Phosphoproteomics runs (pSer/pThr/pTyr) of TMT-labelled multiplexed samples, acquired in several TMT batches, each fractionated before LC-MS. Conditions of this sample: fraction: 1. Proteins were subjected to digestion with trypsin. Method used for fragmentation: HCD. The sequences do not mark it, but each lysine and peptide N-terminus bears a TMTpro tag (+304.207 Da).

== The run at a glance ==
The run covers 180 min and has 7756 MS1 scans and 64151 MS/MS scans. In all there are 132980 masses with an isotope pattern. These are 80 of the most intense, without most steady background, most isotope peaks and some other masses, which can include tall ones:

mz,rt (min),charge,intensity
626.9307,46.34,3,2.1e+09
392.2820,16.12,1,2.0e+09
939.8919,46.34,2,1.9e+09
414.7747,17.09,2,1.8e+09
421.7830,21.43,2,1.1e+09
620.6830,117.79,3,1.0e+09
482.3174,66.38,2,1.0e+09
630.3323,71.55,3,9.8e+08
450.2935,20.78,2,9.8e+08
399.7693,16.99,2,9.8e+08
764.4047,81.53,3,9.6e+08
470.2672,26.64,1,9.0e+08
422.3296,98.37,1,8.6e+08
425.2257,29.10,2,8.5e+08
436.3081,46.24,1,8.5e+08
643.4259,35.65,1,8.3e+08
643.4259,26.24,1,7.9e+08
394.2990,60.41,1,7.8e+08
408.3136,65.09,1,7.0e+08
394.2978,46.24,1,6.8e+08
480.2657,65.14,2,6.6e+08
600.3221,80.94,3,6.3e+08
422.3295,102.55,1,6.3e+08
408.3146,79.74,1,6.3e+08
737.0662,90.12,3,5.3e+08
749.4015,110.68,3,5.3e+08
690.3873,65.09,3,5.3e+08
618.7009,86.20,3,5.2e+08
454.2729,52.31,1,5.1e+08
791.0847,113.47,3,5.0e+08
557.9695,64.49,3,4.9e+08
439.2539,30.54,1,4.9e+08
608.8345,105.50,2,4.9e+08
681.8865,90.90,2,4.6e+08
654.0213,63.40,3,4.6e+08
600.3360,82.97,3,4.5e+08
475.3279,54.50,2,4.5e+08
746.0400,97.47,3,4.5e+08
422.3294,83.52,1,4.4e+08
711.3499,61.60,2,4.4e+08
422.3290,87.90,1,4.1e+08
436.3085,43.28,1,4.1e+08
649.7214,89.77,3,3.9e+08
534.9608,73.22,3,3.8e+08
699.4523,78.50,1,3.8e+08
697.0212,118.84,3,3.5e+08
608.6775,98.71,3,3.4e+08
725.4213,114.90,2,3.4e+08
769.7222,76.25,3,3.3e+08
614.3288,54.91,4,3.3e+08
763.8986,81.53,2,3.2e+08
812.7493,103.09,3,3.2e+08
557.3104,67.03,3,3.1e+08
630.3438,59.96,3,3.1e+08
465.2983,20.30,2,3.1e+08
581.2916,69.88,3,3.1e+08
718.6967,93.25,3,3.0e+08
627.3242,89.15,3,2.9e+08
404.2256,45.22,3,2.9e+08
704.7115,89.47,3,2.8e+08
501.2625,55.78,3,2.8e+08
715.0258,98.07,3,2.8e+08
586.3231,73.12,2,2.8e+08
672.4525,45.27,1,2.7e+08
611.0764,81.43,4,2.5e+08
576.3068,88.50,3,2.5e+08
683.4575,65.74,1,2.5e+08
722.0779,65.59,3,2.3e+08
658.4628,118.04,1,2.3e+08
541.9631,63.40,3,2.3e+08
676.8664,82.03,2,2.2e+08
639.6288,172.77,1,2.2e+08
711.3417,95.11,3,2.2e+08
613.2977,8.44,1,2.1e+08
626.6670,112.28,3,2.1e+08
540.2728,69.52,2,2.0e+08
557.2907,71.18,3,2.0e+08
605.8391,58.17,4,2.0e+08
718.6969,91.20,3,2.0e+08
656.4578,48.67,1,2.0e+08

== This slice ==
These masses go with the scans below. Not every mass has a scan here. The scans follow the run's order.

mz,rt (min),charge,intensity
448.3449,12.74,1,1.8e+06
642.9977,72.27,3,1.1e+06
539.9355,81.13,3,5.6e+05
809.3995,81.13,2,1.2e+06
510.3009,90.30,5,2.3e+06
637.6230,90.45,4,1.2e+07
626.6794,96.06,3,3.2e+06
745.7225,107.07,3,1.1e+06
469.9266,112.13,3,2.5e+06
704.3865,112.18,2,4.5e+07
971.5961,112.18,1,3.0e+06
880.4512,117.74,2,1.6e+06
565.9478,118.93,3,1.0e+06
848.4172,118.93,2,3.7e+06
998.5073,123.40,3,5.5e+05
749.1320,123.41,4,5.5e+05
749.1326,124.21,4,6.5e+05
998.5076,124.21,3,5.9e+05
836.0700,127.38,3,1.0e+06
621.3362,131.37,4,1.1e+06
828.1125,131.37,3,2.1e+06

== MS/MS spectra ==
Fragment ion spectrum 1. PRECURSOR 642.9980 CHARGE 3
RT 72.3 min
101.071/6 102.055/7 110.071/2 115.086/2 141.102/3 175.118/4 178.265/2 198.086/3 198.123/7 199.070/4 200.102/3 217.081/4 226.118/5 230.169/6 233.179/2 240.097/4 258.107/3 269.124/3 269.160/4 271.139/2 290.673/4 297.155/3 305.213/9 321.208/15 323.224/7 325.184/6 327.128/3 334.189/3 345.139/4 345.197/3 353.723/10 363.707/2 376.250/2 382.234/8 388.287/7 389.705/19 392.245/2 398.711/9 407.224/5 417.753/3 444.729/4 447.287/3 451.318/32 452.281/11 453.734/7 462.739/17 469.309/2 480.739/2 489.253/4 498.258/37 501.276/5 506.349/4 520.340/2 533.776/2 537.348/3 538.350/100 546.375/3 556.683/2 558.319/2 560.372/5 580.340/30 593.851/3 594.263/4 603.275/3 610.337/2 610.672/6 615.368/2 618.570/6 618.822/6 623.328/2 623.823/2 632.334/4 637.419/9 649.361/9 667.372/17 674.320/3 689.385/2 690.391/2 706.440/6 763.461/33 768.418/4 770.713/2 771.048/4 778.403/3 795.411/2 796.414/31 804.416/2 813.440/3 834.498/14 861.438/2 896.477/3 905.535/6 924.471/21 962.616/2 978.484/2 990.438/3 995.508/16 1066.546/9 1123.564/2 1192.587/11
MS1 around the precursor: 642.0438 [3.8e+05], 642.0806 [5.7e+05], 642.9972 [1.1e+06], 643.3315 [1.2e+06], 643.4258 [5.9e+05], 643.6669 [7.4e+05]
Potential peptides:
1. FQSEQAAGS[Phospho]VSK: 0.99
Matched peaks: 538.350 = y2+; 763.461 = y5-H3PO4+; 451.318 = y1+; 796.414 = b4+; 580.340 = b2+; 924.471 = b5+; 667.372 = b3+; 995.508 = b6+; 834.498 = y6-H3PO4+; 1192.587 = b9-H3PO4+; 452.281 = b1+; 353.723 = y4-H3PO4++; 637.419 = y3+; 649.361 = b3-H2O+; 305.213 = whole tag; 1066.546 = b7+; 382.234 = y5-H3PO4++; 102.055 = immonium E; 101.071 = immonium Q; 905.535 = y7-H3PO4+; 706.440 = y4-H3PO4+; 345.139 = internal QSE; 199.070 = internal SE-H2O; 240.097 = internal EQ-H2O; 217.081 = internal SE; 768.418 = a4+; 258.107 = internal EQ; 674.320 = y10++; 417.753 = y6-H3PO4++; 200.102 = internal QA; 327.128 = internal QSE-H2O; 778.403 = b4-H2O+; 896.477 = a5+; 610.337 = prec-H3PO4+++; 978.484 = b6-NH3+; 271.139 = internal QAA; 804.416 = y4+; 520.340 = y2-H2O+; 861.438 = y5+; 1123.564 = b8+

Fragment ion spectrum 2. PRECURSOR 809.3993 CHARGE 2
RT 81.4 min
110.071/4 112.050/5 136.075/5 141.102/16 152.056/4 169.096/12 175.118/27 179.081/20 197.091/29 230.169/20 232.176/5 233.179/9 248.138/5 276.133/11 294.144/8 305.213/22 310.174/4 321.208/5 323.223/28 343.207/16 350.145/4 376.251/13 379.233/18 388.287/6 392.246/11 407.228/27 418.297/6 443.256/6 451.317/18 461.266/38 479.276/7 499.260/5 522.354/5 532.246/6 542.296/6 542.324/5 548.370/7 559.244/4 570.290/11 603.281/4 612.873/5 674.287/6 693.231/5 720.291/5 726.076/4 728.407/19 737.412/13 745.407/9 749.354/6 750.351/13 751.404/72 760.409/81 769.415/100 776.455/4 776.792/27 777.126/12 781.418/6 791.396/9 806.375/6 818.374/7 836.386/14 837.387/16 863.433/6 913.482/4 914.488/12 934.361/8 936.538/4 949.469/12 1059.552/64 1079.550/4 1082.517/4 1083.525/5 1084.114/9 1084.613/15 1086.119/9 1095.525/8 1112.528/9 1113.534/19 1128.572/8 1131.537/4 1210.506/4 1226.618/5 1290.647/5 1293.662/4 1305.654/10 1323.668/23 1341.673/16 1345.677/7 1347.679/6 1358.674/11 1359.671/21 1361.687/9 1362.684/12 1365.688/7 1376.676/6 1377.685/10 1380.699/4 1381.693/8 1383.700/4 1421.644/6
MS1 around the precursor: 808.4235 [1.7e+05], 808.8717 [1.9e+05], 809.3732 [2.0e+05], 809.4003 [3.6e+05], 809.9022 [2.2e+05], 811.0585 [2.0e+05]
Potential peptides:
1. SS[Phospho]PVIFAGGQDR: 0.99
Matched peaks: 760.409 = prec-H3PO4++; 1059.552 = y10+; 461.266 = b2-H3PO4+; 175.118 = y1+; 305.213 = whole tag; 750.351 = y7+; 276.133 = internal FAG; 392.246 = b1+; 1128.572 = y11-H3PO4+; 863.433 = y8+; 532.246 = y5+; 603.281 = y6+; 559.244 = b2+

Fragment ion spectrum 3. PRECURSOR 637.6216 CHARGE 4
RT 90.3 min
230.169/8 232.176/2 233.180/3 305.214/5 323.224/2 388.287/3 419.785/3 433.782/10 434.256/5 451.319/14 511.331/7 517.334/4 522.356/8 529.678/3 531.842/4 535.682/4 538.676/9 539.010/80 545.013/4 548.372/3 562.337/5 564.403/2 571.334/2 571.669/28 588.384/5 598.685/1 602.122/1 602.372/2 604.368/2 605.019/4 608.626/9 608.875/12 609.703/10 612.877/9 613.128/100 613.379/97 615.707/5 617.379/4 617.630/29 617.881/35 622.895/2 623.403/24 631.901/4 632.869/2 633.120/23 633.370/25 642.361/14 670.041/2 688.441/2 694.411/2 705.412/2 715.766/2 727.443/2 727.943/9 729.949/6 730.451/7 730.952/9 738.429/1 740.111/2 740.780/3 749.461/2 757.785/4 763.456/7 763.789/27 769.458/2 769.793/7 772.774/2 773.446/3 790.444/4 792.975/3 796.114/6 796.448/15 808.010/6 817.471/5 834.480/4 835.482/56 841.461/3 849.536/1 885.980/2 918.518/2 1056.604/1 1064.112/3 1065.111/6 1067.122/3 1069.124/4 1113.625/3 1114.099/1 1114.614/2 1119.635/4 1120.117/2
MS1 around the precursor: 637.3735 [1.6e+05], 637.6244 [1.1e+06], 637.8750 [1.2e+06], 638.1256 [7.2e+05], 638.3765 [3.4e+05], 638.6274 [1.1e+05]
Potential peptides:
1. EKPVLSIRT[Phospho]PDTAK: 0.90
2. EKPVLS[Phospho]IRTPDTAK: 0.05
The site of the modification is ambiguous.
Matched peaks under the best match: 613.128 = prec-H3PO4++++; 613.379 = prec-H3PO4++++ isotope; 835.482 = y5+; 571.669 = b9+++; 633.370 = prec-NH3++++; 623.403 = y3+; 633.120 = prec-H2O++++; 642.361 = b11+++; 451.319 = y1+; 433.782 = b2++; 522.356 = y2+; 511.331 = b8+++; 808.010 = b9-H3PO4++; 588.384 = b5++; 305.214 = whole tag; 817.471 = y5-H2O+; 434.256 = b1+; 531.842 = b4++; 631.901 = b6++; 841.461 = y12++; 688.441 = b7++; 918.518 = y6-H3PO4+; 694.411 = y10-H3PO4++; 622.895 = b6-H2O++; 705.412 = y13+++; 738.429 = y4+; 849.536 = b2-NH3+

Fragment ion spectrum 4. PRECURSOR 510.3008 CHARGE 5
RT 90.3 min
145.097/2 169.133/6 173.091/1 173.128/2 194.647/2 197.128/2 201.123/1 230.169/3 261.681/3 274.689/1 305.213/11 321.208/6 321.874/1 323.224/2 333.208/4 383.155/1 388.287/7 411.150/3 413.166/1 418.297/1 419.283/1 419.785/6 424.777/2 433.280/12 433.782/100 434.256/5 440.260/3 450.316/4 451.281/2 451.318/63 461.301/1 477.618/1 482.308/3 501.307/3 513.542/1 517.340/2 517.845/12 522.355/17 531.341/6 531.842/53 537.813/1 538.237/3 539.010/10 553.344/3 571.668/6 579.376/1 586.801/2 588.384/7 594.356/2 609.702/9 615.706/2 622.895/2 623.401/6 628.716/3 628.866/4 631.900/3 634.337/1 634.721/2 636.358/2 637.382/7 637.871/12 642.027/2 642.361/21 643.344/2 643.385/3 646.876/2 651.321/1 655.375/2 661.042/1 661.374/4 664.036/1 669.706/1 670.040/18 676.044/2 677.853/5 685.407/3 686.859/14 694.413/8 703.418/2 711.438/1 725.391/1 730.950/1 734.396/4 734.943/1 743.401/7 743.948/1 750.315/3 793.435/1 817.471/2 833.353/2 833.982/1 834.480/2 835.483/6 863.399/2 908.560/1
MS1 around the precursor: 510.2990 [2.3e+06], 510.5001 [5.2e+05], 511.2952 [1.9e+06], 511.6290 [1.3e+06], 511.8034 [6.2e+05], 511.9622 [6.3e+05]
The same neutral mass as scan 3, in a different charge state and at about the same time. Recurring here: scan 3's b5++, b6++, b9+++, b11+++, y1+, y2+, y3+ and y5+.
Potential peptides:
1. EKPVLSIRT[Phospho]PDTAK: 0.98
Matched peaks: 433.782 = b2++; 451.318 = y1+; 531.842 = b4++; 642.361 = b11+++; 522.355 = y2+; 686.859 = y9++; 637.871 = y9-H3PO4++; 305.213 = whole tag; 694.413 = y10-H3PO4++; 743.401 = y10++; 588.384 = b5++; 623.401 = y3+; 835.483 = y5+; 571.668 = b9+++; 169.133 = internal PV-CO; 434.256 = b1+; 677.853 = y9-H2O++; 734.396 = y10-H2O++; 482.308 = b3++; 261.681 = y2++; 631.900 = b6++; 538.237 = internal SIRT[Phospho]; 145.097 = internal TA-CO; 817.471 = y5-H2O+; 622.895 = b6-H2O++; 586.801 = y7++; 197.128 = internal PV; 594.356 = y8-H3PO4++; 676.044 = b12+++; 643.344 = y8++; 424.777 = b2-H2O++; 173.128 = internal LS-CO; 173.091 = internal TA; 201.123 = internal LS; 634.337 = y8-H2O++; 579.376 = b5-H2O++; 537.813 = y7-H3PO4++; 743.948 = y11-H3PO4++

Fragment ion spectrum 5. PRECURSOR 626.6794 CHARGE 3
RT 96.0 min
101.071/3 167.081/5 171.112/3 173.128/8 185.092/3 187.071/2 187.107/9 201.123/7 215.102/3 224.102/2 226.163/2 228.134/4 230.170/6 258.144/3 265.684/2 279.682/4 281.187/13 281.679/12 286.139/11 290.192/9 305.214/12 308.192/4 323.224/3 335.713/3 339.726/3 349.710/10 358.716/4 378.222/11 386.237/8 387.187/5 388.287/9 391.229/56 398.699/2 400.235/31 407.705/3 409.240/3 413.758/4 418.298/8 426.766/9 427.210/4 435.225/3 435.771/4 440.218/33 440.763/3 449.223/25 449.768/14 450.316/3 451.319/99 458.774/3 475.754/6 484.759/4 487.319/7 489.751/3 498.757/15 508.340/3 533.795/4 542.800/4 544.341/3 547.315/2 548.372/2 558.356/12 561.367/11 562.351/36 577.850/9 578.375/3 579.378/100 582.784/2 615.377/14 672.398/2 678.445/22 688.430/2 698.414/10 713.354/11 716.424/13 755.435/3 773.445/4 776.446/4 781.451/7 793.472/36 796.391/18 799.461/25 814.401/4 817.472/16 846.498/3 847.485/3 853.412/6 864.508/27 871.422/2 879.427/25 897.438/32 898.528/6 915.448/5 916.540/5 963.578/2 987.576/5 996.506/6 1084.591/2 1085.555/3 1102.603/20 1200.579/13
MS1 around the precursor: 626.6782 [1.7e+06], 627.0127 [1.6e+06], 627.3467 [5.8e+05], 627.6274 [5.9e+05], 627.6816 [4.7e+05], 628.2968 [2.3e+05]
Potential peptides:
1. LS[Phospho]AGTTVADVQK: 0.98
Matched peaks: 579.378 = y2+; 451.319 = y1+; 562.351 = y2-NH3+; 793.472 = y4+; 897.438 = b6-H2O+; 864.508 = y5+; 678.445 = y3+; 1102.603 = b9-H3PO4+; 796.391 = b5-H2O+; 817.472 = b6-H3PO4+; 615.377 = b4-H3PO4+; 716.424 = b5-H3PO4+; 1200.579 = b9+; 281.679 = y2-NH3++; 305.214 = whole tag; 558.356 = b3-H3PO4+; 561.367 = y2-H2O+; 286.139 = internal VAD; 713.354 = b4+; 290.192 = y2++; 187.107 = internal DV-CO; 173.128 = internal TV-CO; 418.298 = b1+; 201.123 = internal TV; 487.319 = b2-H3PO4+; 996.506 = b7-H2O+; 916.540 = b7-H3PO4+; 987.576 = b8-H3PO4+; 915.448 = b6+; 387.187 = internal TVAD; 228.134 = internal VQ; 814.401 = b5+; 776.446 = y4-NH3+; 215.102 = internal DV; 339.726 = y3++; 846.498 = y5-H2O+; 171.112 = internal VA; 847.485 = y5-NH3+; 101.071 = immonium Q; 1085.555 = b8+; 963.578 = y6+; 226.163 = y1++; 187.071 = internal AD

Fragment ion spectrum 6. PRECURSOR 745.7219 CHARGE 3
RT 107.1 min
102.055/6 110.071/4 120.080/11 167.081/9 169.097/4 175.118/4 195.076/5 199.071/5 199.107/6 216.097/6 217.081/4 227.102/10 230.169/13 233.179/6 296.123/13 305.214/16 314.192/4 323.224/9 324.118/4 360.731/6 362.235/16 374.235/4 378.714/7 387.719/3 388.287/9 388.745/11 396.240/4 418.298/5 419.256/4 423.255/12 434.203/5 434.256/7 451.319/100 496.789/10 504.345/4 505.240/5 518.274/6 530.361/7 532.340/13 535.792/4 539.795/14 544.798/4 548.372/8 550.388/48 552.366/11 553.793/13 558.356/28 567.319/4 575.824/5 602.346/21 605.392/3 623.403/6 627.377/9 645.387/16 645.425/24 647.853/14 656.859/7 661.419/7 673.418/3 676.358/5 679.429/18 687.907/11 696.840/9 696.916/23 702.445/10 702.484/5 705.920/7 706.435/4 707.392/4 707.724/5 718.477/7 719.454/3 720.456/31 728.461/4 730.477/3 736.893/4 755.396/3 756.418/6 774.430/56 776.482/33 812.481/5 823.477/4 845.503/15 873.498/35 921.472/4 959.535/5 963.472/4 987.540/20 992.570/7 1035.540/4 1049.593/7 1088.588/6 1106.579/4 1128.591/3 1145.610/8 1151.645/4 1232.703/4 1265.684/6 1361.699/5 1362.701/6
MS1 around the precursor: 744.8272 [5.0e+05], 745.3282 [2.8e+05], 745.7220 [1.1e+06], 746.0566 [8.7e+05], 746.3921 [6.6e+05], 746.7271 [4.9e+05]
Potential peptides:
1. GPVSEVNTGFS[Phospho]PEVK: 0.99
Matched peaks: 451.319 = y1+; 774.430 = b5+; 550.388 = y2+; 873.498 = b6+; 776.482 = y4+; 558.356 = b3+; 987.540 = b7+; 679.429 = y3+; 645.387 = b4+; 362.235 = b1+; 305.214 = whole tag; 845.503 = y5-H3PO4+; 423.255 = y5-H3PO4++; 388.745 = y4++; 120.080 = immonium F; 227.102 = internal PE; 496.789 = y6-H3PO4++; 627.377 = b4-H2O+; 1145.610 = b9+; 530.361 = a3+; 1049.593 = y7-H3PO4+; 992.570 = y6-H3PO4+; 661.419 = y3-H2O+; 1088.588 = b8+; 1362.701 = b11-H3PO4+ isotope; 756.418 = b5-H2O+; 216.097 = internal NT; 199.107 = internal PE-CO; 102.055 = immonium E; 1361.699 = b11-H3PO4+; 575.824 = y8-H3PO4++; 199.071 = internal SE-H2O; 217.081 = internal SE; 1128.591 = b9-NH3+

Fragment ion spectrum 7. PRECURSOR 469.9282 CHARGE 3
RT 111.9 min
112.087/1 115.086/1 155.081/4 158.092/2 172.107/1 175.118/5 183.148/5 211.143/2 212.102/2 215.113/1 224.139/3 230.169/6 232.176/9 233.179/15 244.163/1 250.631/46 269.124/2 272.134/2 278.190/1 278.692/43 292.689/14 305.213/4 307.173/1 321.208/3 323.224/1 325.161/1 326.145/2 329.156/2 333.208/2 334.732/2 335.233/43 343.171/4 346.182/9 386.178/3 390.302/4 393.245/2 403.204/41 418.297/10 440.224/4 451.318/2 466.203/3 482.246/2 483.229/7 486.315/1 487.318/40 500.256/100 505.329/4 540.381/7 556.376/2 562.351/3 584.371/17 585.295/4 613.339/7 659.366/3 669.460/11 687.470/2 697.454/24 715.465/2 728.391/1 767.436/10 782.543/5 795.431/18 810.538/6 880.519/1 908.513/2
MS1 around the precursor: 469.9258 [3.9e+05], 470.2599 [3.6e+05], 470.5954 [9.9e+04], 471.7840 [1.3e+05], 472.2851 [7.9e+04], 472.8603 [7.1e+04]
Potential peptides:
1. LS[Phospho]PLLPGGGGR: 0.99
Matched peaks: 500.256 = y6+; 250.631 = y6++; 403.204 = y5+; 487.318 = b2-H3PO4+; 697.454 = b4-H3PO4+; 795.431 = b4+; 584.371 = b3-H3PO4+; 767.436 = a4+; 418.297 = b1+; 346.182 = y4+; 613.339 = y7+; 483.229 = y6-NH3+; 810.538 = b5-H3PO4+; 183.148 = internal PL-CO; 175.118 = y1+; 585.295 = b2+; 305.213 = whole tag; 155.081 = internal PG; 390.302 = a1+; 386.178 = y5-NH3+; 158.092 = y1-NH3+; 269.124 = internal PGGG; 212.102 = internal PGG; 272.134 = y3-NH3+; 326.145 = internal PGGGG; 211.143 = internal PL; 329.156 = y4-NH3+; 908.513 = b5+; 880.519 = a5+; 112.087 = immonium R-NH3; 215.113 = y2-NH3+; 307.173 = y7++

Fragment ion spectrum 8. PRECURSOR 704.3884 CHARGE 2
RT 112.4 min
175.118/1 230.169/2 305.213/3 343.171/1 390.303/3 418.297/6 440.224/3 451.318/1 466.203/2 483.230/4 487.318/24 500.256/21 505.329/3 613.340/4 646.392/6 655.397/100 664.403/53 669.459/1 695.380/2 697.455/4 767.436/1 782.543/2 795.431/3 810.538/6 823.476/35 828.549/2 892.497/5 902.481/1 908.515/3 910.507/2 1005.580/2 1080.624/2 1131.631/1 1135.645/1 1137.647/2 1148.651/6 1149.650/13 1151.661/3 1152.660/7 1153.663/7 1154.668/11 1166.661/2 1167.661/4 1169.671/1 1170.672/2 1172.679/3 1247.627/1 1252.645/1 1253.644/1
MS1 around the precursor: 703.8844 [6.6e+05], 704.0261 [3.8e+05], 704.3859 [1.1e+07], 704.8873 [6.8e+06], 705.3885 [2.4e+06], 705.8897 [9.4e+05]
The same neutral mass as scan 7, in a different charge state and at about the same time. Recurring here: that scan's b1+, b4+, b5+, y1+, y6+ and y7+.
Potential peptides:
1. LS[Phospho]PLLPGGGGR: 0.99
Matched peaks: 655.397 = prec-H3PO4++; 823.476 = y9+; 487.318 = b2-H3PO4+; 500.256 = y6+; 418.297 = b1+; 810.538 = b5-H3PO4+; 892.497 = y10-H3PO4+; 613.340 = y7+; 483.230 = y6-NH3+; 697.455 = b4-H3PO4+; 908.515 = b5+; 390.303 = a1+; 305.213 = whole tag; 795.431 = b4+; 695.380 = prec-H2O++; 175.118 = y1+; 767.436 = a4+

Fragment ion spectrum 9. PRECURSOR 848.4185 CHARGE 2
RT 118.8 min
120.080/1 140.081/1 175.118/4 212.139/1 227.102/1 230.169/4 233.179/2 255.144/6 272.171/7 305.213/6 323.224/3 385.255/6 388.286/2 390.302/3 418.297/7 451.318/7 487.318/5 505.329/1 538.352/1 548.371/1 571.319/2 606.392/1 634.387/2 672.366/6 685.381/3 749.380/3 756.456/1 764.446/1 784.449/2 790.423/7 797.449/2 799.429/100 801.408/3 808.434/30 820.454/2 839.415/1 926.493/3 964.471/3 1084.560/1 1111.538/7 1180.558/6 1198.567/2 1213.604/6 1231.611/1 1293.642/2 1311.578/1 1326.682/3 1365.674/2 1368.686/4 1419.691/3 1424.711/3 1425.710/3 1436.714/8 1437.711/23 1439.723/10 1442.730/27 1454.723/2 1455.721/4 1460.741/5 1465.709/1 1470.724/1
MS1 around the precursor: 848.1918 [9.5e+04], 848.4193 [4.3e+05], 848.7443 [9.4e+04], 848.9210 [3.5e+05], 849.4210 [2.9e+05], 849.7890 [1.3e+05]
Potential peptides:
1. LS[Phospho]FYETGEIPR: 0.99
Matched peaks: 799.429 = prec-H3PO4++; 418.297 = b1+; 272.171 = y2+; 1111.538 = y9+; 1213.604 = b8-H3PO4+; 385.255 = y3+; 305.213 = whole tag; 672.366 = y6+; 1180.558 = y10-H3PO4+; 255.144 = y2-NH3+; 487.318 = b2-H3PO4+; 175.118 = y1+; 1326.682 = b9-H3PO4+; 926.493 = b5-H3PO4+; 390.302 = a1+; 801.408 = y7+; 964.471 = y8+; 634.387 = b3-H3PO4+; 571.319 = y5+; 797.449 = b4-H3PO4+; 120.080 = immonium F; 1084.560 = b7-H3PO4+; 1311.578 = b8+; 839.415 = prec-H2O++

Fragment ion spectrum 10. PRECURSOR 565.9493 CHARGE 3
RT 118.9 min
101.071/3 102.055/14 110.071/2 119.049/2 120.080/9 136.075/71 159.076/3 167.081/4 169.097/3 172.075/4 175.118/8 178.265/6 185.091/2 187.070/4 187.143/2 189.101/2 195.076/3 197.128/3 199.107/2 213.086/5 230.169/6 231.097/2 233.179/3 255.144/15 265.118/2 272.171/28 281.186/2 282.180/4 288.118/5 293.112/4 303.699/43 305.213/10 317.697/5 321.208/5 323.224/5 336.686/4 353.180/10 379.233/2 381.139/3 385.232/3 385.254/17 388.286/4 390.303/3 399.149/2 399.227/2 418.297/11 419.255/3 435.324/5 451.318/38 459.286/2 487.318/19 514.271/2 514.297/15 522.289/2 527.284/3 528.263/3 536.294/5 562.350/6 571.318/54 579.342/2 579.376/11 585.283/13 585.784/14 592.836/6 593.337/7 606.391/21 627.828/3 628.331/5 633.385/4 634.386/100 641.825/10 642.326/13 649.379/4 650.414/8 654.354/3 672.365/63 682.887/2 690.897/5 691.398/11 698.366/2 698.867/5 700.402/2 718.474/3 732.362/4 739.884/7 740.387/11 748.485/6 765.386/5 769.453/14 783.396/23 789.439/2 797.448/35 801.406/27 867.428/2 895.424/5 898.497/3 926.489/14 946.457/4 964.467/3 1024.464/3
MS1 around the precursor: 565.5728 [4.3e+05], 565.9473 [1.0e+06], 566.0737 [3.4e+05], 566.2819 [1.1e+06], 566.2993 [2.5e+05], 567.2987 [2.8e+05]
The same neutral mass as scan 9, in a different charge state and at about the same time. Shared peaks include that scan's b1+, y1+, y2+, y3+, y5+, y6+, y7+ and y8+.
Potential peptides:
1. LS[Phospho]FYETGEIPR: 0.99
Matched peaks: 634.386 = b3-H3PO4+; 136.075 = immonium Y; 672.365 = y6+; 571.318 = y5+; 797.448 = b4-H3PO4+; 272.171 = y2+; 801.406 = y7+; 783.396 = y7-H2O+; 487.318 = b2-H3PO4+; 385.254 = y3+; 255.144 = y2-NH3+; 514.297 = y4+; 102.055 = immonium E; 926.489 = b5-H3PO4+; 418.297 = b1+; 305.213 = whole tag; 120.080 = immonium F; 175.118 = y1+; 895.424 = b4+; 213.086 = internal ET-H2O; 288.118 = internal ETG; 293.112 = internal YE; 946.457 = y8-H2O+; 187.070 = internal GE; 336.686 = y6++; 732.362 = b3+; 964.467 = y8+; 390.303 = a1+; 654.354 = y6-H2O+; 159.076 = internal TG; 1024.464 = b5+; 867.428 = a4+; 231.097 = internal ET; 265.118 = internal YE-CO

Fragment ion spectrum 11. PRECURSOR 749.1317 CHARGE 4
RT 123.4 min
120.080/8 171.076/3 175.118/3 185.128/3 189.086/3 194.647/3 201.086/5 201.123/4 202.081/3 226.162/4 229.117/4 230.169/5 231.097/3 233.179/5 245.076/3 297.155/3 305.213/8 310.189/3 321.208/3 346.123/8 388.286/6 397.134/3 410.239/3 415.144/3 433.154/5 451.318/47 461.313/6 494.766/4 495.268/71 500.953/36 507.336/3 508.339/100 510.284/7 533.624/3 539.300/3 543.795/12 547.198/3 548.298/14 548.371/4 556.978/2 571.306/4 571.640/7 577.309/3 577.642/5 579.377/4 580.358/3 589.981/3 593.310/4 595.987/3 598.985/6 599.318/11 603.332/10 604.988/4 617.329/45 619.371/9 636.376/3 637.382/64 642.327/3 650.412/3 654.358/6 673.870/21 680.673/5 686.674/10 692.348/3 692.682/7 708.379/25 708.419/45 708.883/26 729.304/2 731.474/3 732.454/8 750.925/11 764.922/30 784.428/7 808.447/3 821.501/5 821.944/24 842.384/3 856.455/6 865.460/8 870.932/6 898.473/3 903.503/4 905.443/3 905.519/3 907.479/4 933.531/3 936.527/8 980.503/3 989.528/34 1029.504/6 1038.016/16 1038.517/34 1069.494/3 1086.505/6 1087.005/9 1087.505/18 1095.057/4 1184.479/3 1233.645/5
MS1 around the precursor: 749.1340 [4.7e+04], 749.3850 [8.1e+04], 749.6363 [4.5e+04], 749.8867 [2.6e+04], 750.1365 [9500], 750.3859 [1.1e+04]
Potential peptides:
1. RPAASSDPFLS[Phospho]LNSTEDLAEGK: 0.99
Matched peaks: 508.339 = y2+; 495.268 = b7++; 637.382 = y3+; 451.318 = y1+; 617.329 = b9++; 708.419 = y4+; 1038.517 = b17-H3PO4++ isotope; 989.528 = b7+; 764.922 = b12-H3PO4++; 708.883 = b11-H3PO4++ isotope; 708.379 = b11-H3PO4++; 821.944 = b13-H3PO4++; 673.870 = b10++; 1087.505 = b17++ isotope; 1038.016 = b17-H3PO4++; 543.795 = b8++; 1087.005 = b17++; 619.371 = y3-H2O+; 936.527 = y6+; 865.460 = b14-H3PO4++; 305.213 = whole tag; 120.080 = immonium F; 346.123 = internal TED; 870.932 = b13++; 461.313 = b1+; 433.154 = internal STED; 1233.645 = b9+; 821.501 = y5+; 201.086 = internal AE; 201.123 = internal DL-CO; 229.117 = internal DL; 226.162 = y1++; 185.128 = internal LA; 202.081 = internal NS; 245.076 = internal ED; 310.189 = y3-H2O++; 231.097 = internal TE; 905.443 = b14-H2O++; 189.086 = internal ST; 171.076 = internal ST-H2O; 980.503 = b16-H3PO4++

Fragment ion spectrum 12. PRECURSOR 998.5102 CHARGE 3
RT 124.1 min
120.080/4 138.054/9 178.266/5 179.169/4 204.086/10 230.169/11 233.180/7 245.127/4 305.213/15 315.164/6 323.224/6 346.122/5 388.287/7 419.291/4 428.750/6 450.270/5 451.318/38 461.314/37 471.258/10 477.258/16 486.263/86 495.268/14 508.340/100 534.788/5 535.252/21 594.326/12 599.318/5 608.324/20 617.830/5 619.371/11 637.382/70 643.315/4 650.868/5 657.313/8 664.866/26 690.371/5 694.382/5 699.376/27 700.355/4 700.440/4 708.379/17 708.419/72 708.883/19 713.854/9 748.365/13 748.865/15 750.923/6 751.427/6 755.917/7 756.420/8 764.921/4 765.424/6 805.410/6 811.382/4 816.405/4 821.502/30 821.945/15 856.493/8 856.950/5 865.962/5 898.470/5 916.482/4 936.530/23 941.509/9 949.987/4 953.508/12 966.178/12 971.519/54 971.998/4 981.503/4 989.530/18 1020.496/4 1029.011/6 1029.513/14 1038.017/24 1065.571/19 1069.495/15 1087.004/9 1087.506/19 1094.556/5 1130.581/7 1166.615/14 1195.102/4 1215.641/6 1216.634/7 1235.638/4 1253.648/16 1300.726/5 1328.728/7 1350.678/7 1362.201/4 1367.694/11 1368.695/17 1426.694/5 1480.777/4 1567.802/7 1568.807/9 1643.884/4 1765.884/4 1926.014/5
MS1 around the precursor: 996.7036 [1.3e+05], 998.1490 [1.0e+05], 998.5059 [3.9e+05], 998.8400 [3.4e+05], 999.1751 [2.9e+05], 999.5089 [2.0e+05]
Same neutral mass as scan 11, at another charge. A modification may sit on another residue here, which would move the fragments between the two sites. Shared peaks include scan 11's b1+, b17++, y1+, y2+, y3+, y4+, y5+ and y6+.
Potential peptides:
1. RPAASS[Phospho]DPFLSLNSTEDLAEGK: 0.60
2. RPAAS[Phospho]SDPFLSLNSTEDLAEGK: 0.40
The site of the modification is ambiguous.
Matched peaks under the best match: 508.340 = y2+; 486.263 = b7-H3PO4++; 708.419 = y4+; 637.382 = y3+; 971.519 = b7-H3PO4+; 451.318 = y1+; 461.314 = b1+; 821.502 = y5+; 664.866 = b10-H3PO4++; 1038.017 = b17-H3PO4++; 936.530 = y6+; 535.252 = b7++; 608.324 = b9-H3PO4++; 1065.571 = y7+; 708.883 = b11-H3PO4++ isotope; 1087.506 = b17++ isotope; 1368.695 = y10+ isotope; 708.379 = b11-H3PO4++; 1253.648 = y9+; 1069.495 = b7+; 821.945 = b13-H3PO4++; 748.865 = b11-H2O++ isotope; 305.213 = whole tag; 1166.615 = y8+; 748.365 = b11-H2O++; 619.371 = y3-H2O+; 1367.694 = y10+; 713.854 = b10++; 1087.004 = b17++; 1568.807 = y12+ isotope; 657.313 = b9++; 856.493 = b6-H3PO4+; 1350.678 = y10-NH3+; 1567.802 = y12+; 1328.728 = b10-H3PO4+; 1216.634 = b9-H3PO4+ isotope; 315.164 = internal SLN; 765.424 = b12-H3PO4++ isotope; 1215.641 = b9-H3PO4+; 428.750 = b6-H3PO4++; 1426.694 = b10+; 346.122 = internal TED; 534.788 = b8-H3PO4++; 1094.556 = b18-H3PO4++; 700.440 = b4+; 1480.777 = y11+; 1020.496 = b16-H2O++; 1235.638 = y9-H2O+; 764.921 = b12-H3PO4++; 245.127 = internal PF; 120.080 = immonium F

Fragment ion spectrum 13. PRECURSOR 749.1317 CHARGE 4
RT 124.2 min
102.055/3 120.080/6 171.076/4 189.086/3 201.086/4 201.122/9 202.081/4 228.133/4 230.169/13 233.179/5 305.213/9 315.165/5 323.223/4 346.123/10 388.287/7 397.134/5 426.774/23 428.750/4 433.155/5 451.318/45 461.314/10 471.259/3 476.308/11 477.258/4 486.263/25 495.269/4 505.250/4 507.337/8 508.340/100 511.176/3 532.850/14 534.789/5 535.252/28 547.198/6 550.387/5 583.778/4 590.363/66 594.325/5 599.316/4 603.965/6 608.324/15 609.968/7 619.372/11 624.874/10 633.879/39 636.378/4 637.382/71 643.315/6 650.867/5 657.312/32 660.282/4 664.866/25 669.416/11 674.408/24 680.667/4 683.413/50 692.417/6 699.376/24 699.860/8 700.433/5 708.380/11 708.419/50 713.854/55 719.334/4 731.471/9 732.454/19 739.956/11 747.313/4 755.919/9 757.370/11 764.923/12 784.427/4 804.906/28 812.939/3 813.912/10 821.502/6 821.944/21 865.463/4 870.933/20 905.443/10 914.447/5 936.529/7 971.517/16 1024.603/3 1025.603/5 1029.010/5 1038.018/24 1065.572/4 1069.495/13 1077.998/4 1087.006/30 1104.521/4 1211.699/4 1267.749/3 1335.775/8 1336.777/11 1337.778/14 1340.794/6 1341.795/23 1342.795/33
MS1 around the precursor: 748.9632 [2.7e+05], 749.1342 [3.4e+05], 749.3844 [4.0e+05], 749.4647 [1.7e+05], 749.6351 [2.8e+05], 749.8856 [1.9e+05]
Same precursor as scan 11. A modification may sit on another residue here, which would move the fragments between the two sites. Recurring here: that scan's b13++, b17++, y1+, y2+, y3+, y4+, y5+ and y6+.
Potential peptides:
1. RPAAS[Phospho]SDPFLSLNSTEDLAEGK: 0.60
2. RPAASS[Phospho]DPFLSLNSTEDLAEGK: 0.35
The site of the modification is ambiguous.
Matched peaks under the best match: 508.340 = y2+; 637.382 = y3+; 713.854 = b10++; 683.413 = b4-NH3+; 708.419 = y4+; 451.318 = y1+; 657.312 = b9++; 1087.006 = b17++; 535.252 = b7++; 804.906 = b12-H2O++; 486.263 = b7-H3PO4++; 664.866 = b10-H3PO4++; 1038.018 = b17-H3PO4++; 821.944 = b13-H3PO4++; 870.933 = b13++; 971.517 = b7-H3PO4+; 608.324 = b9-H3PO4++; 1069.495 = b7+; 764.923 = b12-H3PO4++; 757.370 = b11++; 708.380 = b11-H3PO4++; 619.372 = y3-H2O+; 346.123 = internal TED; 813.912 = b12++; 905.443 = b14-H2O++; 461.314 = b1+; 305.213 = whole tag; 201.122 = internal LS; 936.529 = y6+; 821.502 = y5+; 120.080 = immonium F; 315.165 = internal SLN; 433.155 = internal STED; 914.447 = b14++; 534.789 = b8-H3PO4++; 700.433 = b4+; 202.081 = internal NS; 428.750 = b6-H3PO4++; 865.463 = b14-H3PO4++; 1077.998 = b17-H2O++; 1065.572 = y7+; 583.778 = b8++; 201.086 = internal AE; 228.133 = internal LN; 171.076 = internal ST-H2O; 189.086 = internal ST; 102.055 = immonium E

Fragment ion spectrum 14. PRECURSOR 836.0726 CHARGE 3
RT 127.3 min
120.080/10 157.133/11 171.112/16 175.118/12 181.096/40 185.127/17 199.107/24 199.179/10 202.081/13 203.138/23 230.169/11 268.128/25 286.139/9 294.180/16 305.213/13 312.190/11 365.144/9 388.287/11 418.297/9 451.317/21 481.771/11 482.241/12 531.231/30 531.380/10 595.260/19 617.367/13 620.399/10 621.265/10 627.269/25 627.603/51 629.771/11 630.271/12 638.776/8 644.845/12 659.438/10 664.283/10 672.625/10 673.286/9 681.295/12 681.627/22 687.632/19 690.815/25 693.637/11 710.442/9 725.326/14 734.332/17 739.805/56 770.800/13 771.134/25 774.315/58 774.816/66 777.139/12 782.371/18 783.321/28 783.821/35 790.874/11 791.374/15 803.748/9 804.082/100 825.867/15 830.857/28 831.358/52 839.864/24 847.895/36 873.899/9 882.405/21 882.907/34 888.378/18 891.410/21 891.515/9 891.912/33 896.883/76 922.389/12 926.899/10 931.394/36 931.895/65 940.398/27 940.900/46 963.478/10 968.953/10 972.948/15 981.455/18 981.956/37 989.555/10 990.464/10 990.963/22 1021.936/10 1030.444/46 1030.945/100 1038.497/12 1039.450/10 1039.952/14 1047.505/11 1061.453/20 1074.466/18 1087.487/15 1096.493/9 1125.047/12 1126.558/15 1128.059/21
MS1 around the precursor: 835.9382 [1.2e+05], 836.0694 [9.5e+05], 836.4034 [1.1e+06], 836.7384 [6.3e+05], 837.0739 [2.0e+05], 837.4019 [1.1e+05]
Potential peptides:
1. RSSSS[Phospho]GDQSSDSLNSPTLLAL: 0.45
2. RSSS[Phospho]SGDQSSDSLNSPTLLAL: 0.25
3. RSS[Phospho]SSGDQSSDSLNSPTLLAL: 0.15
4. RS[Phospho]SSSGDQSSDSLNSPTLLAL: 0.10
The site of the modification is ambiguous.
Matched peaks under the best match: 1030.945 = b17-NH3++; 896.883 = b14++; 774.816 = b12-H2O++ isotope; 931.895 = b15-NH3++; 774.315 = b12-H2O++; 739.805 = b11++; 831.358 = b13-H2O++ isotope; 940.900 = b15++ isotope; 1030.444 = b17-H2O++; 181.096 = internal PT-H2O; 931.394 = b15-H2O++; 847.895 = b14-H3PO4++; 783.821 = b12++ isotope; 891.912 = b15-H3PO4++ isotope; 531.231 = b7++; 783.321 = b12++; 830.857 = b13-H2O++; 940.398 = b15++; 690.815 = b11-H3PO4++; 268.128 = internal SPT-H2O; 839.864 = b13++; 199.107 = internal PT; 203.138 = y2+; 990.963 = b17-H3PO4++ isotope; 891.410 = b15-H3PO4++; 1061.453 = b7+; 595.260 = b8++; 888.378 = b14-NH3++; 734.332 = b12-H3PO4++; 185.127 = y2-H2O+; 171.112 = internal PT-CO; 294.180 = internal PTL-H2O; 1087.487 = b18-NH3++; 791.374 = b13-H3PO4++ isotope; 1039.952 = b17++ isotope; 617.367 = b3-H2O+; 202.081 = internal NS; 305.213 = whole tag; 630.271 = b9-H2O++ isotope; 482.241 = b7-H3PO4++; 629.771 = b9-H2O++; 790.874 = b13-H3PO4++; 312.190 = internal PTL; 990.464 = b17-H3PO4++; 1039.450 = b17++; 963.478 = b7-H3PO4+; 286.139 = internal SPT; 673.286 = b10-H2O++; 638.776 = b9++

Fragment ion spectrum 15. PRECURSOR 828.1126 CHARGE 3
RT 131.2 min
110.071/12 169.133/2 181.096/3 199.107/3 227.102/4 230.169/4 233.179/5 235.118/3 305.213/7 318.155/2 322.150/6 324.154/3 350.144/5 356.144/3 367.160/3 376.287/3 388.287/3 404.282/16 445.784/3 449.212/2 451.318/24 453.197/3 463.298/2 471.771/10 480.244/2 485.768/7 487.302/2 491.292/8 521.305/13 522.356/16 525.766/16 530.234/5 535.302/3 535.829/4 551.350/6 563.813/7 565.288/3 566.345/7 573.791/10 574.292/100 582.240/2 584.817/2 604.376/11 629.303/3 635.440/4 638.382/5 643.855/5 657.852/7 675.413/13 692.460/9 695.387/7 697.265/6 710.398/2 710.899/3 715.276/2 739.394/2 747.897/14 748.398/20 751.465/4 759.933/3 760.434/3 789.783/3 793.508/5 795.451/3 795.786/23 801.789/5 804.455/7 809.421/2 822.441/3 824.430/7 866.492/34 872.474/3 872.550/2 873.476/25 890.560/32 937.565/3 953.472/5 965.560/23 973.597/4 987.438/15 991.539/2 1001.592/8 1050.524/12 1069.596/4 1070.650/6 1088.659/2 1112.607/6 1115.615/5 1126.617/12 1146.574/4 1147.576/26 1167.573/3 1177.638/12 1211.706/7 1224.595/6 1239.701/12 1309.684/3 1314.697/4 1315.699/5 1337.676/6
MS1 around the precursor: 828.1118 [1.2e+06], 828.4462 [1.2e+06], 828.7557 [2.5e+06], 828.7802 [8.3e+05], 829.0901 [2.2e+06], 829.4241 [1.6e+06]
Potential peptides:
1. VFSLDVPDHPT[Phospho]PTGLAK: 0.99
Matched peaks: 866.492 = b5+; 890.560 = y6+; 451.318 = y1+; 965.560 = b6+; 748.398 = b11-H3PO4++ isotope; 522.356 = y2+; 404.282 = b1+; 747.897 = b11-H3PO4++; 1177.638 = b8+; 110.071 = immonium H; 692.460 = y4+; 305.213 = whole tag; 657.852 = b9++; 551.350 = b2+; 1070.650 = y8-H3PO4+; 350.144 = internal PDH; 793.508 = y5+; 1315.699 = b9+ isotope; 638.382 = b3+; 1314.697 = b9+; 973.597 = y7-H3PO4+; 535.829 = y8-H3PO4++; 751.465 = b4+; 635.440 = y3+; 760.434 = y12-H3PO4++ isotope; 445.784 = y6++; 376.287 = a1+; 759.933 = y12-H3PO4++; 795.451 = prec-H3PO4+++; 822.441 = prec-NH3+++; 710.899 = y11-H3PO4++ isotope; 937.565 = a6+; 449.212 = internal VPDH; 710.398 = y11-H3PO4++; 872.550 = y6-H2O+; 584.817 = y8++; 487.302 = y7-H3PO4++

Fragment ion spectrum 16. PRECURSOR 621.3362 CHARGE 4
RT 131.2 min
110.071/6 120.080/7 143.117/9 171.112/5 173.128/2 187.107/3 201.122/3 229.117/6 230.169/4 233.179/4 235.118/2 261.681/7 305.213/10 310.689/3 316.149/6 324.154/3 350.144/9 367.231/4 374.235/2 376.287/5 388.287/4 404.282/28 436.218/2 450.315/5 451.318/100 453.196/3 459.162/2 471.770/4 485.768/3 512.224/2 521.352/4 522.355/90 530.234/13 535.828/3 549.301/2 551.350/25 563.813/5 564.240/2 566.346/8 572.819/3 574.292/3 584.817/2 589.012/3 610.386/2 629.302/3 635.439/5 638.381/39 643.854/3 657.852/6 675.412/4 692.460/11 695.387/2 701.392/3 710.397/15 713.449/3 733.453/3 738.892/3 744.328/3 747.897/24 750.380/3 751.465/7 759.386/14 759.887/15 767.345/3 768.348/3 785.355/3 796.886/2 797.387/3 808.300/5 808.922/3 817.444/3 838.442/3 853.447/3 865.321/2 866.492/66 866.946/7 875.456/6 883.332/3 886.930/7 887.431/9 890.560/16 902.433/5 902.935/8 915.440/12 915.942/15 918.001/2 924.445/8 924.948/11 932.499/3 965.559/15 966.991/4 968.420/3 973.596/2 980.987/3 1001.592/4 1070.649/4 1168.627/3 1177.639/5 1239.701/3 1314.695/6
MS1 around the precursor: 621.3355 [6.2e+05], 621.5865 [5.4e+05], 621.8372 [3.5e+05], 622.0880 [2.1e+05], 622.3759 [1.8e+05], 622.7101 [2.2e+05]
Same neutral mass as scan 15, at another charge and at about the same time. The peaks in common include scan 15's b9+, b9++, y1+, y2+, y3+, y4+, y6+ and y8++.
Potential peptides:
1. VFSLDVPDHPT[Phospho]PTGLAK: 0.99
Matched peaks: 451.318 = y1+; 522.355 = y2+; 866.492 = b5+; 638.381 = b3+; 404.282 = b1+; 551.350 = b2+; 747.897 = b11-H3PO4++; 890.560 = y6+; 915.942 = b14-H2O++ isotope; 710.397 = y11-H3PO4++; 759.887 = y11++ isotope; 965.559 = b6+; 759.386 = y11++; 915.440 = b14-H2O++; 692.460 = y4+; 924.948 = b14++ isotope; 305.213 = whole tag; 350.144 = internal PDH; 143.117 = internal GL-CO; 887.431 = b13-H2O++ isotope; 924.445 = b14++; 751.465 = b4+; 261.681 = y2++; 120.080 = immonium F; 886.930 = b13-H2O++; 657.852 = b9++; 1314.695 = b9+; 875.456 = b14-H3PO4++; 110.071 = immonium H; 229.117 = internal LD; 316.149 = internal SLD; 635.439 = y3+; 1177.639 = b8+; 376.287 = a1+; 171.112 = internal GL; 1070.649 = y8-H3PO4+; 980.987 = b15++; 817.444 = y13-H3PO4++; 808.922 = y12++; 535.828 = y8-H3PO4++; 750.380 = y11-H2O++; 1168.627 = y8+; 201.122 = internal SL; 733.453 = b4-H2O+; 797.387 = b11++ isotope; 973.596 = y7-H3PO4+; 584.817 = y8++; 796.886 = b11++; 235.118 = internal HP; 610.386 = a3+; 173.128 = internal SL-CO

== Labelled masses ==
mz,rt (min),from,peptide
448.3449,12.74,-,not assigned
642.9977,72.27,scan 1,FQSEQAAGS[Phospho]VSK
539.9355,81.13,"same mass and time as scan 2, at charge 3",SS[Phospho]PVIFAGGQDR
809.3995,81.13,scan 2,SS[Phospho]PVIFAGGQDR
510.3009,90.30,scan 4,EKPVLSIRT[Phospho]PDTAK
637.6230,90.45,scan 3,EKPVLSIRT[Phospho]PDTAK (site uncertain)
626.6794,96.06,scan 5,LS[Phospho]AGTTVADVQK
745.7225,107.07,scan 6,GPVSEVNTGFS[Phospho]PEVK
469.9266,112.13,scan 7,LS[Phospho]PLLPGGGGR
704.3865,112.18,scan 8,LS[Phospho]PLLPGGGGR
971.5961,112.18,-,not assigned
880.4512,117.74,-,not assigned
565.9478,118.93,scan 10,LS[Phospho]FYETGEIPR
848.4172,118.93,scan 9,LS[Phospho]FYETGEIPR
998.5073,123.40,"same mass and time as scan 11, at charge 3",RPAASSDPFLS[Phospho]LNSTEDLAEGK
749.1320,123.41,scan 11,RPAASSDPFLS[Phospho]LNSTEDLAEGK
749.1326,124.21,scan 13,RPAAS[Phospho]SDPFLSLNSTEDLAEGK (site uncertain)
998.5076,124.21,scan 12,RPAASS[Phospho]DPFLSLNSTEDLAEGK (site uncertain)
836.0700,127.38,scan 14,RSSSS[Phospho]GDQSSDSLNSPTLLAL (site uncertain)
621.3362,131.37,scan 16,VFSLDVPDHPT[Phospho]PTGLAK
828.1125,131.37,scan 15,VFSLDVPDHPT[Phospho]PTGLAK